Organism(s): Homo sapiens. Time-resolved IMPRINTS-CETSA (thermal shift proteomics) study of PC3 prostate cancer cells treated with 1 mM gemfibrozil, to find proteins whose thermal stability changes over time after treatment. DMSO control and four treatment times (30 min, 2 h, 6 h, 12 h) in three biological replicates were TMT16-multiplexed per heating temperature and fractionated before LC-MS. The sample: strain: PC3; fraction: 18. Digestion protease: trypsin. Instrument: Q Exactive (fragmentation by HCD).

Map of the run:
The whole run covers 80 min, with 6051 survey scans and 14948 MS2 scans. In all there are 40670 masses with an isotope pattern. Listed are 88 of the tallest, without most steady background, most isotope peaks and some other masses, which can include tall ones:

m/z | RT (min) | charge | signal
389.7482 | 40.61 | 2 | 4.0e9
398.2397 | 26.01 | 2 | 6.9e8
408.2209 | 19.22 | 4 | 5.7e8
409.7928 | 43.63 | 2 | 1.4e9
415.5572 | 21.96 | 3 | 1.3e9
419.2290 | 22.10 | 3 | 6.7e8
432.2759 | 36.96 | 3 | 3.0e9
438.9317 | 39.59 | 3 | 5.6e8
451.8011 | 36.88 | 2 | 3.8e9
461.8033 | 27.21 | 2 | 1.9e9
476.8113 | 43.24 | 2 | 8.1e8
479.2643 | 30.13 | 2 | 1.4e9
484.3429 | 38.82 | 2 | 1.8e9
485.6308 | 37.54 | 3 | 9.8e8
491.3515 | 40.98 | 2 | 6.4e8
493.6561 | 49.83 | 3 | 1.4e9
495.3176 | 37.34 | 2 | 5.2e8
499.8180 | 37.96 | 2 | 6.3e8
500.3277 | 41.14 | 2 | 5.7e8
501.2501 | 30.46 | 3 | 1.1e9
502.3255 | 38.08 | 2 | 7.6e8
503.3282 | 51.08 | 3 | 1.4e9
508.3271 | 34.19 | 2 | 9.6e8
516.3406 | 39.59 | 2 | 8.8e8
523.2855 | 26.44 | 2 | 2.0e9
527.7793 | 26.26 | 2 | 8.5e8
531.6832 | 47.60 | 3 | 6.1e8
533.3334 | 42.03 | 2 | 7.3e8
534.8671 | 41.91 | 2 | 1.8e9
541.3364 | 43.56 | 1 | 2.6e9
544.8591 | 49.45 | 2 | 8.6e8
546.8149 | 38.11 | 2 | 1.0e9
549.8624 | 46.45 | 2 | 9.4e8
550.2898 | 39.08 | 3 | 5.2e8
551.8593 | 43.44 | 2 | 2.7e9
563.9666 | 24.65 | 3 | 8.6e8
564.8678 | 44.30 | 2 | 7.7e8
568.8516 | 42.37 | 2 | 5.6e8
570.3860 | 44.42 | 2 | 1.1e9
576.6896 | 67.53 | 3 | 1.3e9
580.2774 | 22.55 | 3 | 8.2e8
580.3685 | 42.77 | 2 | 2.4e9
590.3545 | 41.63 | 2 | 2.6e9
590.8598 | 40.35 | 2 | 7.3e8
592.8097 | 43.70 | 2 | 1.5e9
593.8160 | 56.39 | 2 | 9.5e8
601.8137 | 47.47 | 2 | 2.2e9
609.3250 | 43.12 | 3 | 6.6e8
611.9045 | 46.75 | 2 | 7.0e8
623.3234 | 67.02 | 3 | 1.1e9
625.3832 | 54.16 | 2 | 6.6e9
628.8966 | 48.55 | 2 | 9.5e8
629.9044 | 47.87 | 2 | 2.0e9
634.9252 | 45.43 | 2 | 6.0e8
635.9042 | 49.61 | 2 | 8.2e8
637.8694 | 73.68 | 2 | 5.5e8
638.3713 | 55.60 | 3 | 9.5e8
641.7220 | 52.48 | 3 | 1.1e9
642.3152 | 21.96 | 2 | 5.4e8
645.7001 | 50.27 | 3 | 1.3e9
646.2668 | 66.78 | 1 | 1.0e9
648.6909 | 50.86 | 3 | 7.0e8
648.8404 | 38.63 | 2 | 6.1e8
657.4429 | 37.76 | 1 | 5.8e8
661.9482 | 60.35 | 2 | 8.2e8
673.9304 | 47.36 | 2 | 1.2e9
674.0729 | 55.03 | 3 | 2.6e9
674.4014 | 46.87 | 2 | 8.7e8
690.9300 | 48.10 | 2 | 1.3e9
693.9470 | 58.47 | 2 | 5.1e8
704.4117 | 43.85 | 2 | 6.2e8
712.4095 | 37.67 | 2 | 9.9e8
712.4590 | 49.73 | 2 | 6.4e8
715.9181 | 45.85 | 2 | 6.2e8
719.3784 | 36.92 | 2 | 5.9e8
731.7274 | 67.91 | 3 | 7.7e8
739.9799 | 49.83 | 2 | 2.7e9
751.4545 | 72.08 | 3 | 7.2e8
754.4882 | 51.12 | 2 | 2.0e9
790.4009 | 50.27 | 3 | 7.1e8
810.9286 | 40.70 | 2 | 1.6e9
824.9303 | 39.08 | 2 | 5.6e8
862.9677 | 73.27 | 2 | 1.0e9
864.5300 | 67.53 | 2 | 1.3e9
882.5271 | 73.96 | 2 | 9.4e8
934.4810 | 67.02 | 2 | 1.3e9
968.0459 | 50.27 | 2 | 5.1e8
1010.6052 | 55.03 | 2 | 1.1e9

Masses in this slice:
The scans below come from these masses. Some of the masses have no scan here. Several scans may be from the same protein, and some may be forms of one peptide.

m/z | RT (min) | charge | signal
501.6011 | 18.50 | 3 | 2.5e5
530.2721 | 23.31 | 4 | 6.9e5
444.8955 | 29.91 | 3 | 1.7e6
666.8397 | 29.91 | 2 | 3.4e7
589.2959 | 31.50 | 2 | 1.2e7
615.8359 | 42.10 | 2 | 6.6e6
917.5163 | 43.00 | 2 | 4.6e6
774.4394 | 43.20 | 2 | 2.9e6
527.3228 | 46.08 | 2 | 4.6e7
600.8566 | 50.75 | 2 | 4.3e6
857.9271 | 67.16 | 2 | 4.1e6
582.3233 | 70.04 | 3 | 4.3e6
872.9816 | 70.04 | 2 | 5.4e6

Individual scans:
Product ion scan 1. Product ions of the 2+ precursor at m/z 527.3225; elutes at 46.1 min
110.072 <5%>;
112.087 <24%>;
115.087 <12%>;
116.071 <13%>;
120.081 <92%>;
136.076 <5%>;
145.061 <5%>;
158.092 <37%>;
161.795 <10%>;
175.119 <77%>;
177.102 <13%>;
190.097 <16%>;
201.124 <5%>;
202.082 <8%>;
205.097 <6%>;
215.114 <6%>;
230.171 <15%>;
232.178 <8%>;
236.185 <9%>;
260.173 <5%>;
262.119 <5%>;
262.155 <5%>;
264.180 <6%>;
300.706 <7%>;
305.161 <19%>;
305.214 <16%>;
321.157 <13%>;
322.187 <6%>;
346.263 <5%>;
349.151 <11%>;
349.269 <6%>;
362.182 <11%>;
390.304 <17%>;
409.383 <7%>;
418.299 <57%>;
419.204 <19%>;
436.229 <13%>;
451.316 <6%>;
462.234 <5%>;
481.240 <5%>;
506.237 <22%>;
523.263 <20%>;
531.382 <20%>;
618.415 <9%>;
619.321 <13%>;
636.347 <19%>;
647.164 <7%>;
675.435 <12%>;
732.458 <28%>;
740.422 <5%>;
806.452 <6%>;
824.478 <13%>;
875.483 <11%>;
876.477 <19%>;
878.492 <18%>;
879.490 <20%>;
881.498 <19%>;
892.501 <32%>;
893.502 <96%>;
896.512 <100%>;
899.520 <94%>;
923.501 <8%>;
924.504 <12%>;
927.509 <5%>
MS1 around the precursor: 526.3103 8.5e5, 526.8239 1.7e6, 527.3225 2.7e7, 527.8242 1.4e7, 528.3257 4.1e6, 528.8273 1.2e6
Proposed sequence: (tmtpro)-LISGGFR
Certainty: 99%
Fragment assignments:
| m/z | ion |
|---|---|
| 112.087 | Imm-R-NH3 |
| 120.081 | Imm-F |
| 145.061 | int SG |
| 158.092 | y1-NH3 |
| 175.119 | y1 |
| 177.102 | int GF-CO |
| 201.124 | int IS |
| 202.082 | int SGG |
| 205.097 | int GF |
| 262.119 | int GGF |
| 305.161 | y2-NH3 |
| 305.214 | intact tag |
| 322.187 | y2 |
| 349.151 | int SGGF |
| 362.182 | y3-NH3 |
| 390.304 | a1 |
| 418.299 | b1 |
| 419.204 | y4-NH3 |
| 436.229 | y4 |
| 506.237 | y5-NH3 |
| 523.263 | y5 |
| 531.382 | b2 |
| 618.415 | b3 |
| 619.321 | y6-NH3 |
| 636.347 | y6 |
| 675.435 | b4 |
| 732.458 | b5 |

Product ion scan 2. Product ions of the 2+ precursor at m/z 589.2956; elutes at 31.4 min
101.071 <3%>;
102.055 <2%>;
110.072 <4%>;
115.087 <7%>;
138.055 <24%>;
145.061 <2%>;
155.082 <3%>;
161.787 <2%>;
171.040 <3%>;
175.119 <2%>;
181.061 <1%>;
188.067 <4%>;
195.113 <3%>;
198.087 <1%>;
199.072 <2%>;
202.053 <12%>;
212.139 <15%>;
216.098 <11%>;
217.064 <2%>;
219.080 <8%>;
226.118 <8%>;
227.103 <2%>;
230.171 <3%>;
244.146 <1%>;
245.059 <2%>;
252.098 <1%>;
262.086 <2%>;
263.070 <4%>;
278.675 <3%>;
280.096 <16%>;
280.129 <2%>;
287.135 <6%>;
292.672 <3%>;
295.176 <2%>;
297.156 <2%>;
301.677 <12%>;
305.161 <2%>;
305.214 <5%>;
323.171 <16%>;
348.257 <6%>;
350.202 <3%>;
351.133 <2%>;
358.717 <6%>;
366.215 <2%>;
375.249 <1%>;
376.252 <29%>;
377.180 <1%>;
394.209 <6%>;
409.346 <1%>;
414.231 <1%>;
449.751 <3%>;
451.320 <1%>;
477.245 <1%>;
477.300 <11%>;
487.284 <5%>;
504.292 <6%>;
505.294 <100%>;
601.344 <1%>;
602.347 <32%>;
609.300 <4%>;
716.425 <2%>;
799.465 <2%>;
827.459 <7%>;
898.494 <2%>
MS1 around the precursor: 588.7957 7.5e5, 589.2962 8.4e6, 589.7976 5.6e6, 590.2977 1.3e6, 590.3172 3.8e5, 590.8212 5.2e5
Proposed sequence: (tmtpro)-AEPPQAM(ox)N
Certainty: 98%
Fragment assignments:
| m/z | ion |
|---|---|
| 101.071 | Imm-Q |
| 102.055 | Imm-E |
| 195.113 | int PP |
| 216.098 | y2-CH4SO |
| 219.080 | int AM(ox) |
| 226.118 | int PQ |
| 227.103 | int EP |
| 262.086 | y2-H2O |
| 263.070 | y2-NH3 |
| 280.096 | y2 |
| 287.135 | y3-CH4SO |
| 297.156 | int PQA |
| 305.214 | intact tag |
| 323.171 | int PPQ |
| 348.257 | a1 |
| 351.133 | y3 |
| 376.252 | b1 |
| 394.209 | int PPQA |
| 477.300 | a2 |
| 487.284 | b2-H2O |
| 505.294 | b2 |
| 602.347 | b3 |
| 609.300 | y6-CH4SO |
| 799.465 | a5 |
| 827.459 | b5 |
| 898.494 | b6 |

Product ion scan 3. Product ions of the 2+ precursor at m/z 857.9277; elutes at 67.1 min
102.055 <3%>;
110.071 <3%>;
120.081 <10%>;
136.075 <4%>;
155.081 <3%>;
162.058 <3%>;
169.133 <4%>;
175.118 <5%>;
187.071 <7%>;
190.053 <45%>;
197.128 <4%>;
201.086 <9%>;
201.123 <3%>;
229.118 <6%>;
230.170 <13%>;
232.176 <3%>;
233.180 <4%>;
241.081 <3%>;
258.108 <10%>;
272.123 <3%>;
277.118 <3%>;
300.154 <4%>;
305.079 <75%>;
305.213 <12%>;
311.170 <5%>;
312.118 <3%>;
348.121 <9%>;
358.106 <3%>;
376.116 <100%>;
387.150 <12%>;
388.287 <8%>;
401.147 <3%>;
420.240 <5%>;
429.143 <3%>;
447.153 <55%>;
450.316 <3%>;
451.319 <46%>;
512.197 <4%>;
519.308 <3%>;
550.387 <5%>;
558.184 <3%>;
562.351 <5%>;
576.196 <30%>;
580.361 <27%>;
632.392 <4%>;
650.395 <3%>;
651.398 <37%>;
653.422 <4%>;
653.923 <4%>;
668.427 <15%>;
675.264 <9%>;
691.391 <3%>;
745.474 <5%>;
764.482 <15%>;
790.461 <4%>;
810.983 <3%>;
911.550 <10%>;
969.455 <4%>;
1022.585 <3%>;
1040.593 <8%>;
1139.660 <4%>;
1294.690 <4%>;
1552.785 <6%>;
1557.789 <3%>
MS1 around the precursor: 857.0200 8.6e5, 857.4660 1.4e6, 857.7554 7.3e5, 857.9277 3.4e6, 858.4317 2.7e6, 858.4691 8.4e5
Proposed sequence: (ac)-M(ox)DAAEVEFLAEK(tmtpro)
Certainty: 99%
Fragment assignments:
| m/z | ion |
|---|---|
| 102.055 | Imm-E |
| 120.081 | Imm-F |
| 162.058 | a1 |
| 187.071 | int DA |
| 190.053 | b1 |
| 201.086 | int AE |
| 201.123 | int EV-CO |
| 229.118 | int EV |
| 241.081 | b2-CH4SO |
| 258.108 | int DAA |
| 272.123 | int AAE |
| 277.118 | int EF |
| 300.154 | int AEV |
| 305.079 | b2 |
| 305.213 | intact tag |
| 312.118 | b3-CH4SO |
| 348.121 | a3 |
| 358.106 | b3-H2O |
| 376.116 | b3 |
| 387.150 | int DAAE |
| 429.143 | b4-H2O |
| 447.153 | b4 |
| 451.319 | y1 |
| 512.197 | b5-CH4SO |
| 558.184 | b5-H2O |
| 562.351 | y2-H2O |
| 576.196 | b5 |
| 580.361 | y2 |
| 651.398 | y3 |
| 675.264 | b6 |
| 764.482 | y4 |
| 911.550 | y5 |
| 1022.585 | y6-H2O |
| 1040.593 | y6 |
| 1139.660 | y7 |
Looks chimeric with: (tmtpro)-DVLLPWYNAYR, 2+, precursor 857.46. Ions: y1 175.118, b2 519.308, b3 632.392, b4 745.474, y7 969.455, y10 1294.690

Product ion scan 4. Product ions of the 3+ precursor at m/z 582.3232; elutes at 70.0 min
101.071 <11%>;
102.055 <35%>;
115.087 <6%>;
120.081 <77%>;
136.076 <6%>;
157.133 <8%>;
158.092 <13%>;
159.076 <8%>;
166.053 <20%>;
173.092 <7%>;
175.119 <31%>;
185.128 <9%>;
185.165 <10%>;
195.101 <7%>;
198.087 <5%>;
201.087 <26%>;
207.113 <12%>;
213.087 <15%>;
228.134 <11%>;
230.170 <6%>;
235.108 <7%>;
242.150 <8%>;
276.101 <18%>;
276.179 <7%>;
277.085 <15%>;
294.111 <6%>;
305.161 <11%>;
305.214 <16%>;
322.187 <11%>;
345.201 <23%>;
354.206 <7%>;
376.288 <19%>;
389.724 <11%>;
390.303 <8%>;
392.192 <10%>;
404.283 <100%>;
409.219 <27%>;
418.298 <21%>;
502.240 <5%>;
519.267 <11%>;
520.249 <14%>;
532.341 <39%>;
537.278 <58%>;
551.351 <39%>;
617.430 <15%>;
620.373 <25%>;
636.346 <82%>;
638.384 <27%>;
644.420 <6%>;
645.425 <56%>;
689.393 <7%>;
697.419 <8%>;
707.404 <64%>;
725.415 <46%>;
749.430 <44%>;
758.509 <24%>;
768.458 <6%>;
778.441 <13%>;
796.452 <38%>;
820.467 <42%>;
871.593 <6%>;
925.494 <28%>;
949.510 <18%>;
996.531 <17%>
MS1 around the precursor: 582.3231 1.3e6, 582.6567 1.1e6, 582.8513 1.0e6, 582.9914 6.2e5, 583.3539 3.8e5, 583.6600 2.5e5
Proposed sequence: (tmtpro)-VFSSAEALVQSFR
Certainty: 99%
Fragment assignments:
| m/z | ion |
|---|---|
| 101.071 | Imm-Q |
| 102.055 | Imm-E |
| 120.081 | Imm-F |
| 157.133 | int AL-CO |
| 158.092 | y1-NH3 |
| 159.076 | int SA |
| 173.092 | int AE-CO |
| 175.119 | y1 |
| 185.128 | int AL |
| 201.087 | int AE |
| 207.113 | int FS-CO |
| 228.134 | int VQ |
| 235.108 | int FS |
| 305.161 | y2-NH3 |
| 305.214 | intact tag |
| 322.187 | y2 |
| 376.288 | a1 |
| 392.192 | y3-NH3 |
| 404.283 | b1 |
| 409.219 | y3 |
| 519.267 | y4-H2O |
| 520.249 | y4-NH3 |
| 537.278 | y4 |
| 551.351 | b2 |
| 620.373 | b3-H2O |
| 636.346 | y5 |
| 638.384 | b3 |
| 697.419 | a4 |
| 707.404 | b4-H2O |
| 725.415 | b4 |
| 749.430 | y6 |
| 768.458 | a5 |
| 778.441 | b5-H2O |
| 796.452 | b5 |
| 820.467 | y7 |
| 925.494 | b6 |
| 949.510 | y8 |
| 996.531 | b7 |

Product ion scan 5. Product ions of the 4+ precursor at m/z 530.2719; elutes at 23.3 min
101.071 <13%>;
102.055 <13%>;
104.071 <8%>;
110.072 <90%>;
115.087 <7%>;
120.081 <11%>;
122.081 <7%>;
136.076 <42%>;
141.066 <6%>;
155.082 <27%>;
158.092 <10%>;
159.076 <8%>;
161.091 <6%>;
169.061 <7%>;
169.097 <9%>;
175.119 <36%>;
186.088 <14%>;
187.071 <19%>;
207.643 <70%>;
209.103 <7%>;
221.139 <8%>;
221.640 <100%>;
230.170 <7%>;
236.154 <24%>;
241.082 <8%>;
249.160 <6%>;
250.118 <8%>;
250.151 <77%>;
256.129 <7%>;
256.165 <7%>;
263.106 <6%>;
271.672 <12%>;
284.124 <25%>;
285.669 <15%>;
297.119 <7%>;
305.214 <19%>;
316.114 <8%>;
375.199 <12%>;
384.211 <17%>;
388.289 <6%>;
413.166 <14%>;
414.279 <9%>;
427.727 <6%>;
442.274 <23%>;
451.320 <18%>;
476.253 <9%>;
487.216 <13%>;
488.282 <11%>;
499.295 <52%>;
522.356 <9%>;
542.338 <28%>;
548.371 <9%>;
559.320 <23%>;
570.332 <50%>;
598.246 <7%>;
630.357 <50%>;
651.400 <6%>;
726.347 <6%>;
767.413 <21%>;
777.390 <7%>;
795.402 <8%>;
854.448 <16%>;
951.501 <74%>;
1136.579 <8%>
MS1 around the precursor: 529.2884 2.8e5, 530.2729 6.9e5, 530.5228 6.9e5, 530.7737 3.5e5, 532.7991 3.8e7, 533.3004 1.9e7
Proposed sequence: (tmtpro)-HGAPGEEGQPSHAALAER
Certainty: 99%
Fragment assignments:
| m/z | ion |
|---|---|
| 101.071 | Imm-Q |
| 102.055 | Imm-E |
| 110.072 | Imm-H |
| 155.082 | int PG |
| 158.092 | y1-NH3 |
| 159.076 | int GE-CO |
| 169.061 | int GE-H2O |
| 169.097 | int AP |
| 175.119 | y1 |
| 186.088 | int GQ |
| 187.071 | int GE |
| 209.103 | int HA |
| 221.640 | b1²⁺ |
| 250.151 | b2²⁺ |
| 256.165 | int AAL |
| 284.124 | int PGE |
| 285.669 | b3²⁺ |
| 305.214 | intact tag |
| 316.114 | int GEE |
| 375.199 | y3 |
| 384.211 | y7²⁺ |
| 413.166 | int PGEE |
| 414.279 | a1 |
| 427.727 | y8²⁺ |
| 442.274 | b1 |
| 476.253 | y9²⁺ |
| 488.282 | y4 |
| 499.295 | b2 |
| 542.338 | a3 |
| 559.320 | y5 |
| 570.332 | b3 |
| 598.246 | int PGEEGQ |
| 630.357 | y6 |
| 726.347 | y14²⁺ |
| 767.413 | y7 |
| 854.448 | y8 |
| 951.501 | y9 |
| 1136.579 | y11 |

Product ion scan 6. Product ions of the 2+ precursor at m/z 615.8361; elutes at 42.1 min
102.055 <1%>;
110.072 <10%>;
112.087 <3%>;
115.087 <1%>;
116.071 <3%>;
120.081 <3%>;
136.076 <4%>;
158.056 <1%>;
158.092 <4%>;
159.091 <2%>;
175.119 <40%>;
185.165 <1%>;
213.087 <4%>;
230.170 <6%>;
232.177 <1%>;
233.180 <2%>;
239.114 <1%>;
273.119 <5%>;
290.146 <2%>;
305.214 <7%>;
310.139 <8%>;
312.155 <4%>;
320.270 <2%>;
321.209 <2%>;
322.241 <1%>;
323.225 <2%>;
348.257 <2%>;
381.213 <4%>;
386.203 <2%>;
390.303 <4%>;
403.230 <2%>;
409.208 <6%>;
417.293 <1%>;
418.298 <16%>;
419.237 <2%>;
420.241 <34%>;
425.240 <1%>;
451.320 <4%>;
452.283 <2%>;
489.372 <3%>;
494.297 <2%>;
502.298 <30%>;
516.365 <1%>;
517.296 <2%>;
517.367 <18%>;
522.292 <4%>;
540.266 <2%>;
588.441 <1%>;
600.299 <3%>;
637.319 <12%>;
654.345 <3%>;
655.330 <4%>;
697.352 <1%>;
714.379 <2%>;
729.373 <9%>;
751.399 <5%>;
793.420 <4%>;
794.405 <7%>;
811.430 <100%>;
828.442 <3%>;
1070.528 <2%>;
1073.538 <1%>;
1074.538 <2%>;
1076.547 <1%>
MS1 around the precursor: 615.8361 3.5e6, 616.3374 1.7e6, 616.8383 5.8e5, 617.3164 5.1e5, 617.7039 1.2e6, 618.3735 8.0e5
Proposed sequence: (tmtpro)-DPPDVLDR
Certainty: 99%
Fragment assignments:
| m/z | ion |
|---|---|
| 112.087 | Imm-R-NH3 |
| 158.092 | y1-NH3 |
| 175.119 | y1 |
| 213.087 | int PD |
| 273.119 | y2-NH3 |
| 290.146 | y2 |
| 305.214 | intact tag |
| 310.139 | int PPD |
| 312.155 | int PDV |
| 386.203 | y3-NH3 |
| 403.230 | y3 |
| 409.208 | int PPDV |
| 420.241 | b1 |
| 425.240 | int PDVL |
| 502.298 | y4 |
| 517.296 | b2 |
| 522.292 | int PPDVL |
| 540.266 | int PDVLD |
| 600.299 | y5-NH3 |
| 637.319 | int PPDVLD |
| 697.352 | y6-NH3 |
| 714.379 | y6 |
| 729.373 | b4 |
| 793.420 | y7-H2O |
| 794.405 | y7-NH3 |
| 811.430 | y7 |
| 828.442 | b5 |

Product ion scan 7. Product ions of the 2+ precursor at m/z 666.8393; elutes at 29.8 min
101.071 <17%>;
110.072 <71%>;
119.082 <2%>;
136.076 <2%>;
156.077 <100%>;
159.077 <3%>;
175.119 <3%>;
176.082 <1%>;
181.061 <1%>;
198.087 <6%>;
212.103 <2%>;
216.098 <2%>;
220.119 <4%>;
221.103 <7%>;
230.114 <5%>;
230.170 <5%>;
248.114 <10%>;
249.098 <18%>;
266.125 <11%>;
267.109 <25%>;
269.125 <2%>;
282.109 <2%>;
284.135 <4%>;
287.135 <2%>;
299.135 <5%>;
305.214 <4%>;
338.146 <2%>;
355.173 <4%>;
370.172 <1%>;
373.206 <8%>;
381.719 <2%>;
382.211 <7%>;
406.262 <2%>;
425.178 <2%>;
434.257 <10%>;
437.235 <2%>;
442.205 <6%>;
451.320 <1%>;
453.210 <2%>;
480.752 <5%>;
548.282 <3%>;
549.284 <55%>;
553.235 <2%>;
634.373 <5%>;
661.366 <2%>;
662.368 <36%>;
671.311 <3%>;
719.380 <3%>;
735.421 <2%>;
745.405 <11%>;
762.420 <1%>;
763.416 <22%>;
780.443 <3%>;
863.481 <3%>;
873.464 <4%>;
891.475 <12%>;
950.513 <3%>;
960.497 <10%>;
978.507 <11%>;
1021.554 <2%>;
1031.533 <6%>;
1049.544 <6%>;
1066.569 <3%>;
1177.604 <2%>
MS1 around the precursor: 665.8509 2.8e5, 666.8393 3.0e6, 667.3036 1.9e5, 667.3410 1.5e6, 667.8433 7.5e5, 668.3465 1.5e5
Proposed sequence: (tmtpro)-EDITQSAQH
Certainty: 99%
Fragment assignments:
| m/z | ion |
|---|---|
| 101.071 | Imm-Q |
| 110.072 | Imm-H |
| 156.077 | y1 |
| 159.077 | int SA |
| 198.087 | int QS-H2O |
| 212.103 | int TQ-H2O |
| 216.098 | int QS |
| 230.114 | int TQ |
| 266.125 | y2-H2O |
| 267.109 | y2-NH3 |
| 269.125 | int QSA-H2O |
| 284.135 | y2 |
| 287.135 | int QSA |
| 305.214 | intact tag |
| 338.146 | y3-NH3 |
| 355.173 | y3 |
| 406.262 | a1 |
| 425.178 | y4-NH3 |
| 434.257 | b1 |
| 442.205 | y4 |
| 549.284 | b2 |
| 553.235 | y5-NH3 |
| 634.373 | a3 |
| 662.368 | b3 |
| 671.311 | y6 |
| 735.421 | a4 |
| 745.405 | b4-H2O |
| 763.416 | b4 |
| 863.481 | a5 |
| 873.464 | b5-H2O |
| 891.475 | b5 |
| 950.513 | a6 |
| 960.497 | b6-H2O |
| 978.507 | b6 |
| 1021.554 | a7 |
| 1031.533 | b7-H2O |
| 1049.544 | b7 |
| 1177.604 | b8 |

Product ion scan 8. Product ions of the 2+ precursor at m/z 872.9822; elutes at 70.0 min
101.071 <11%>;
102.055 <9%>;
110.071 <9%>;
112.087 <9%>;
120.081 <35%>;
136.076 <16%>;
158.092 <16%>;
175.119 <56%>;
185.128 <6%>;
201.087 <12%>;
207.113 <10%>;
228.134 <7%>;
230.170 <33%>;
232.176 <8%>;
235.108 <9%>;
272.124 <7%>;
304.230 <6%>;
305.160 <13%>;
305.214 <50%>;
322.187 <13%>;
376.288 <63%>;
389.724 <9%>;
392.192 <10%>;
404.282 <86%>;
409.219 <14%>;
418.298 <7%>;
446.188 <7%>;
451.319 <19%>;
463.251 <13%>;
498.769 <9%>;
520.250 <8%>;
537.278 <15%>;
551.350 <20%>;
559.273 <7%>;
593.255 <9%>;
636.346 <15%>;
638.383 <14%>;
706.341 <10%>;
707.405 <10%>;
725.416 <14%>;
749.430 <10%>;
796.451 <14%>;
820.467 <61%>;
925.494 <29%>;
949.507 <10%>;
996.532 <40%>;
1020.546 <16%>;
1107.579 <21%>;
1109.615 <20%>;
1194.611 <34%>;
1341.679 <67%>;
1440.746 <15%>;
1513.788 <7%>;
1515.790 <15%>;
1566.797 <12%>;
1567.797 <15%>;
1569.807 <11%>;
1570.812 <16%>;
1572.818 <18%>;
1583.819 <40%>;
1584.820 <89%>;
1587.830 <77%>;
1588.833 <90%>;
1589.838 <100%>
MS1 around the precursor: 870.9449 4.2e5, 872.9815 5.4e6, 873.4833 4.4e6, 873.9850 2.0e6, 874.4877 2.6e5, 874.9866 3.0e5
Same neutral mass as scan 4, in a different charge state and at about the same time. Recurring here: that scan's y1, y2, y3, y4, y5, y6, y7 and y8.
Proposed sequence: (tmtpro)-VFSSAEALVQSFR
Certainty: 99%
Fragment assignments:
| m/z | ion |
|---|---|
| 101.071 | Imm-Q |
| 102.055 | Imm-E |
| 112.087 | Imm-R-NH3 |
| 120.081 | Imm-F |
| 158.092 | y1-NH3 |
| 175.119 | y1 |
| 185.128 | int AL |
| 201.087 | int AE |
| 207.113 | int FS-CO |
| 228.134 | int VQ |
| 235.108 | int FS |
| 272.124 | int AEA |
| 305.160 | y2-NH3 |
| 305.214 | intact tag |
| 322.187 | y2 |
| 376.288 | a1 |
| 392.192 | y3-NH3 |
| 404.282 | b1 |
| 409.219 | y3 |
| 520.250 | y4-NH3 |
| 537.278 | y4 |
| 551.350 | b2 |
| 636.346 | y5 |
| 638.383 | b3 |
| 707.405 | b4-H2O |
| 725.416 | b4 |
| 749.430 | y6 |
| 796.451 | b5 |
| 820.467 | y7 |
| 925.494 | b6 |
| 949.507 | y8 |
| 996.532 | b7 |
| 1020.546 | y9 |
| 1107.579 | y10 |
| 1109.615 | b8 |
| 1194.611 | y11 |
| 1341.679 | y12 |

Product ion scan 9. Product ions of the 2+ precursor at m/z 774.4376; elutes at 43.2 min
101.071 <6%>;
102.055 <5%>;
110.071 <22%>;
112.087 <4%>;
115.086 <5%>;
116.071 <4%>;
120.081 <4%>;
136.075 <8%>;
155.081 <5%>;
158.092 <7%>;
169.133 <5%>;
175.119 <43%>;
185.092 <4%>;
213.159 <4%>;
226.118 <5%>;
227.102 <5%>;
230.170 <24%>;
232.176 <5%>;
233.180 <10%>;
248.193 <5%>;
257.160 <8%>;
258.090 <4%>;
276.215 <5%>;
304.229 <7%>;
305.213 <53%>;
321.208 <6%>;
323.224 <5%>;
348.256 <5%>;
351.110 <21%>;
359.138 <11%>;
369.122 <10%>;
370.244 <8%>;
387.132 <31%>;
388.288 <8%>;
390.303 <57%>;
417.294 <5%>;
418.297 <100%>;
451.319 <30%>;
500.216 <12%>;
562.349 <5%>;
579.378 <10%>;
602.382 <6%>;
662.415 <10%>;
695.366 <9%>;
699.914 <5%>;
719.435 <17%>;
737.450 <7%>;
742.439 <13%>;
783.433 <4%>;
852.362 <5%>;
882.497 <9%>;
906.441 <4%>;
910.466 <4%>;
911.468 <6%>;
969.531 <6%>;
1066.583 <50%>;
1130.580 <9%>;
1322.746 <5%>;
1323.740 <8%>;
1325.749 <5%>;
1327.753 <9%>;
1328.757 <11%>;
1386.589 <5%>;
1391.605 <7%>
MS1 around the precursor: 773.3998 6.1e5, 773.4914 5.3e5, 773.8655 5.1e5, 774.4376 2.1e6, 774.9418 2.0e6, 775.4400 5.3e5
Proposed sequence: (tmtpro)-LPSYGM(ox)QK(tmtpro)
Certainty: 95%
Fragment assignments:
| m/z | ion |
|---|---|
| 101.071 | Imm-Q |
| 136.075 | Imm-Y |
| 305.213 | intact tag |
| 390.303 | a1 |
| 418.297 | b1 |
| 451.319 | y1 |
| 562.349 | y2-NH3 |
| 579.378 | y2 |
| 602.382 | b3 |
| 662.415 | y3-CH4SO |
| 719.435 | y4-CH4SO |
| 742.439 | prec-CH4SO²⁺ |
| 783.433 | y4 |
| 882.497 | y5-CH4SO |
| 969.531 | y6-CH4SO |
| 1066.583 | y7-CH4SO |
| 1130.580 | y7 |

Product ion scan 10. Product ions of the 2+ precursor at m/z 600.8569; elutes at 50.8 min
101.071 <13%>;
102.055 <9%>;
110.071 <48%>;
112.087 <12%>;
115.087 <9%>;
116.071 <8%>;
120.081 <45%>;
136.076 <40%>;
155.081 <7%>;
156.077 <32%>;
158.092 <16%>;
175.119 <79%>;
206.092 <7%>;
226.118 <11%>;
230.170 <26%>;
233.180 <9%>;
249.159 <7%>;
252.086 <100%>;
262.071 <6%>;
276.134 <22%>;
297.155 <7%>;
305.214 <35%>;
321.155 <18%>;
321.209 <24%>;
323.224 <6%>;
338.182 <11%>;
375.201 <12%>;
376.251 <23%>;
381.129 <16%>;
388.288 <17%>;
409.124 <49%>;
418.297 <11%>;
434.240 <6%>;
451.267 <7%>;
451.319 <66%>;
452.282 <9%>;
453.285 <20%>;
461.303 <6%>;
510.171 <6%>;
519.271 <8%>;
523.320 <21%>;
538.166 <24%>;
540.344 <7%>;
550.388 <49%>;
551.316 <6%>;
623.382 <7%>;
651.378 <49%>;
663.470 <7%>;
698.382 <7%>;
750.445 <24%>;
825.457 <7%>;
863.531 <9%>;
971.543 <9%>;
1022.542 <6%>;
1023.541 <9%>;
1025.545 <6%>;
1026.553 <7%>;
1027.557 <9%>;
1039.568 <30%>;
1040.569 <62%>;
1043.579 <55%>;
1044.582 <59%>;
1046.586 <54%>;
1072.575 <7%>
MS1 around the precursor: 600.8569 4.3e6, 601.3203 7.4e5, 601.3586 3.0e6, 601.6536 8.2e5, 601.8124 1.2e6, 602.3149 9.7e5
Proposed sequence: (tmtpro)-AFQVLYR
Certainty: 99%
Fragment assignments:
| m/z | ion |
|---|---|
| 101.071 | Imm-Q |
| 112.087 | Imm-R-NH3 |
| 120.081 | Imm-F |
| 136.076 | Imm-Y |
| 158.092 | y1-NH3 |
| 175.119 | y1 |
| 305.214 | intact tag |
| 321.155 | y2-NH3 |
| 338.182 | y2 |
| 375.201 | int FQV |
| 376.251 | b1 |
| 434.240 | y3-NH3 |
| 451.267 | y3 |
| 523.320 | b2 |
| 623.382 | a3 |
| 651.378 | b3 |
| 750.445 | b4 |
| 825.457 | y6 |
| 863.531 | b5 |

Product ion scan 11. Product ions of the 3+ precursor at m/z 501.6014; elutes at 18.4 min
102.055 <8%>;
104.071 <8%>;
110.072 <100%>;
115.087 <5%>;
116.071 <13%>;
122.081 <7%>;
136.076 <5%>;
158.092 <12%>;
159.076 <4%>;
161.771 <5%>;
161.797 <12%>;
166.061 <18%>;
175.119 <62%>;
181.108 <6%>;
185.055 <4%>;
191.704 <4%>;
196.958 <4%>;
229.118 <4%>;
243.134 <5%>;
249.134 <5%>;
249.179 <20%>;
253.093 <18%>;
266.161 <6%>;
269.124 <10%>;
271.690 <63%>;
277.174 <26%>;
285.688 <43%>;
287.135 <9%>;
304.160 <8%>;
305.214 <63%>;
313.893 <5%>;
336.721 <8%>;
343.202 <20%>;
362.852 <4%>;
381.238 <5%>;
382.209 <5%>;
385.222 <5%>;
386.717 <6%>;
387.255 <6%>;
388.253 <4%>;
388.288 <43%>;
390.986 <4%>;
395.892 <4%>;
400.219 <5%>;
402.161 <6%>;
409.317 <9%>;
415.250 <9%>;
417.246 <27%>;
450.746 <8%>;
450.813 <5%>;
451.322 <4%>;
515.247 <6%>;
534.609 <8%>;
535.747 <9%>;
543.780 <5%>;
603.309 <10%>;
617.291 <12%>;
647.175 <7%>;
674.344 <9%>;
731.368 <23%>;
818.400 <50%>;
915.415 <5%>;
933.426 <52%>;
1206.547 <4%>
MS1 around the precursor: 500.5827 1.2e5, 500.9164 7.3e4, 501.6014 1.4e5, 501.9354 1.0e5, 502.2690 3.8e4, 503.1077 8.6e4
Proposed sequence: (tmtpro)-KHDSGAADLER
Certainty: 90%
Close rivals: K(tmtpro)HDSGAADLER - 5%
Positional isomers that this scan does not fully resolve.
Fragment assignments, taking the likeliest candidate:
| m/z | ion |
|---|---|
| 102.055 | Imm-E |
| 110.072 | Imm-H |
| 158.092 | y1-NH3 |
| 175.119 | y1 |
| 229.118 | int DL |
| 243.134 | int LE |
| 253.093 | int HD |
| 277.174 | b2-NH3²⁺ |
| 285.688 | b2²⁺ |
| 287.135 | y2-NH3 |
| 304.160 | y2 |
| 305.214 | intact tag |
| 343.202 | b3²⁺ |
| 386.717 | b4²⁺ |
| 400.219 | y3-NH3 |
| 417.246 | y3 |
| 450.746 | b6²⁺ |
| 515.247 | y4-NH3 |
| 535.747 | y10²⁺ |
| 543.780 | b8²⁺ |
| 603.309 | y5 |
| 674.344 | y6 |
| 731.368 | y7 |
| 818.400 | y8 |
| 915.415 | y9-H2O |
| 933.426 | y9 |

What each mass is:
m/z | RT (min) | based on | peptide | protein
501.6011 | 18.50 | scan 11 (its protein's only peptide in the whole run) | (tmtpro)-KHDSGAADLER (site uncertain) | HYPK (rests on one peptide)
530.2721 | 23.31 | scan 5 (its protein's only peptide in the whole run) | (tmtpro)-HGAPGEEGQPSHAALAER | TUT1 (rests on one peptide)
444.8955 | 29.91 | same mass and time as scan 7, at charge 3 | (tmtpro)-EDITQSAQH | ILF3
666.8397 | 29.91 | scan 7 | (tmtpro)-EDITQSAQH | ILF3
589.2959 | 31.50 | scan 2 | (tmtpro)-AEPPQAM(ox)N | ILF3
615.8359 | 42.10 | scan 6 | (tmtpro)-DPPDVLDR | ILF3 (or a close relative)
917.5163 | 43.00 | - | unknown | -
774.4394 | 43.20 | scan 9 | (tmtpro)-LPSYGM(ox)QK(tmtpro) | DHX36
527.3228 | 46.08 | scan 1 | (tmtpro)-LISGGFR | PSPH
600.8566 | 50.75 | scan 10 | (tmtpro)-AFQVLYR | RFX1
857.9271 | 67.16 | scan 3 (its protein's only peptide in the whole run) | (ac)-M(ox)DAAEVEFLAEK(tmtpro) | GINS2 (rests on one peptide)
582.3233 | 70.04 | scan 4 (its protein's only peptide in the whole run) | (tmtpro)-VFSSAEALVQSFR | UBE3A (rests on one peptide)
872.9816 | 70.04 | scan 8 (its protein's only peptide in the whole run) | (tmtpro)-VFSSAEALVQSFR | UBE3A (rests on one peptide)

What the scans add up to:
- Scans 2, 6 and 7: 3 peptides of Interleukin enhancer-binding factor 3 (ILF3, Q12906). These scans cover residues 193-200, 312-320 and 397-404 of its 894 residues. 1 of the peptides could also come from a close relative.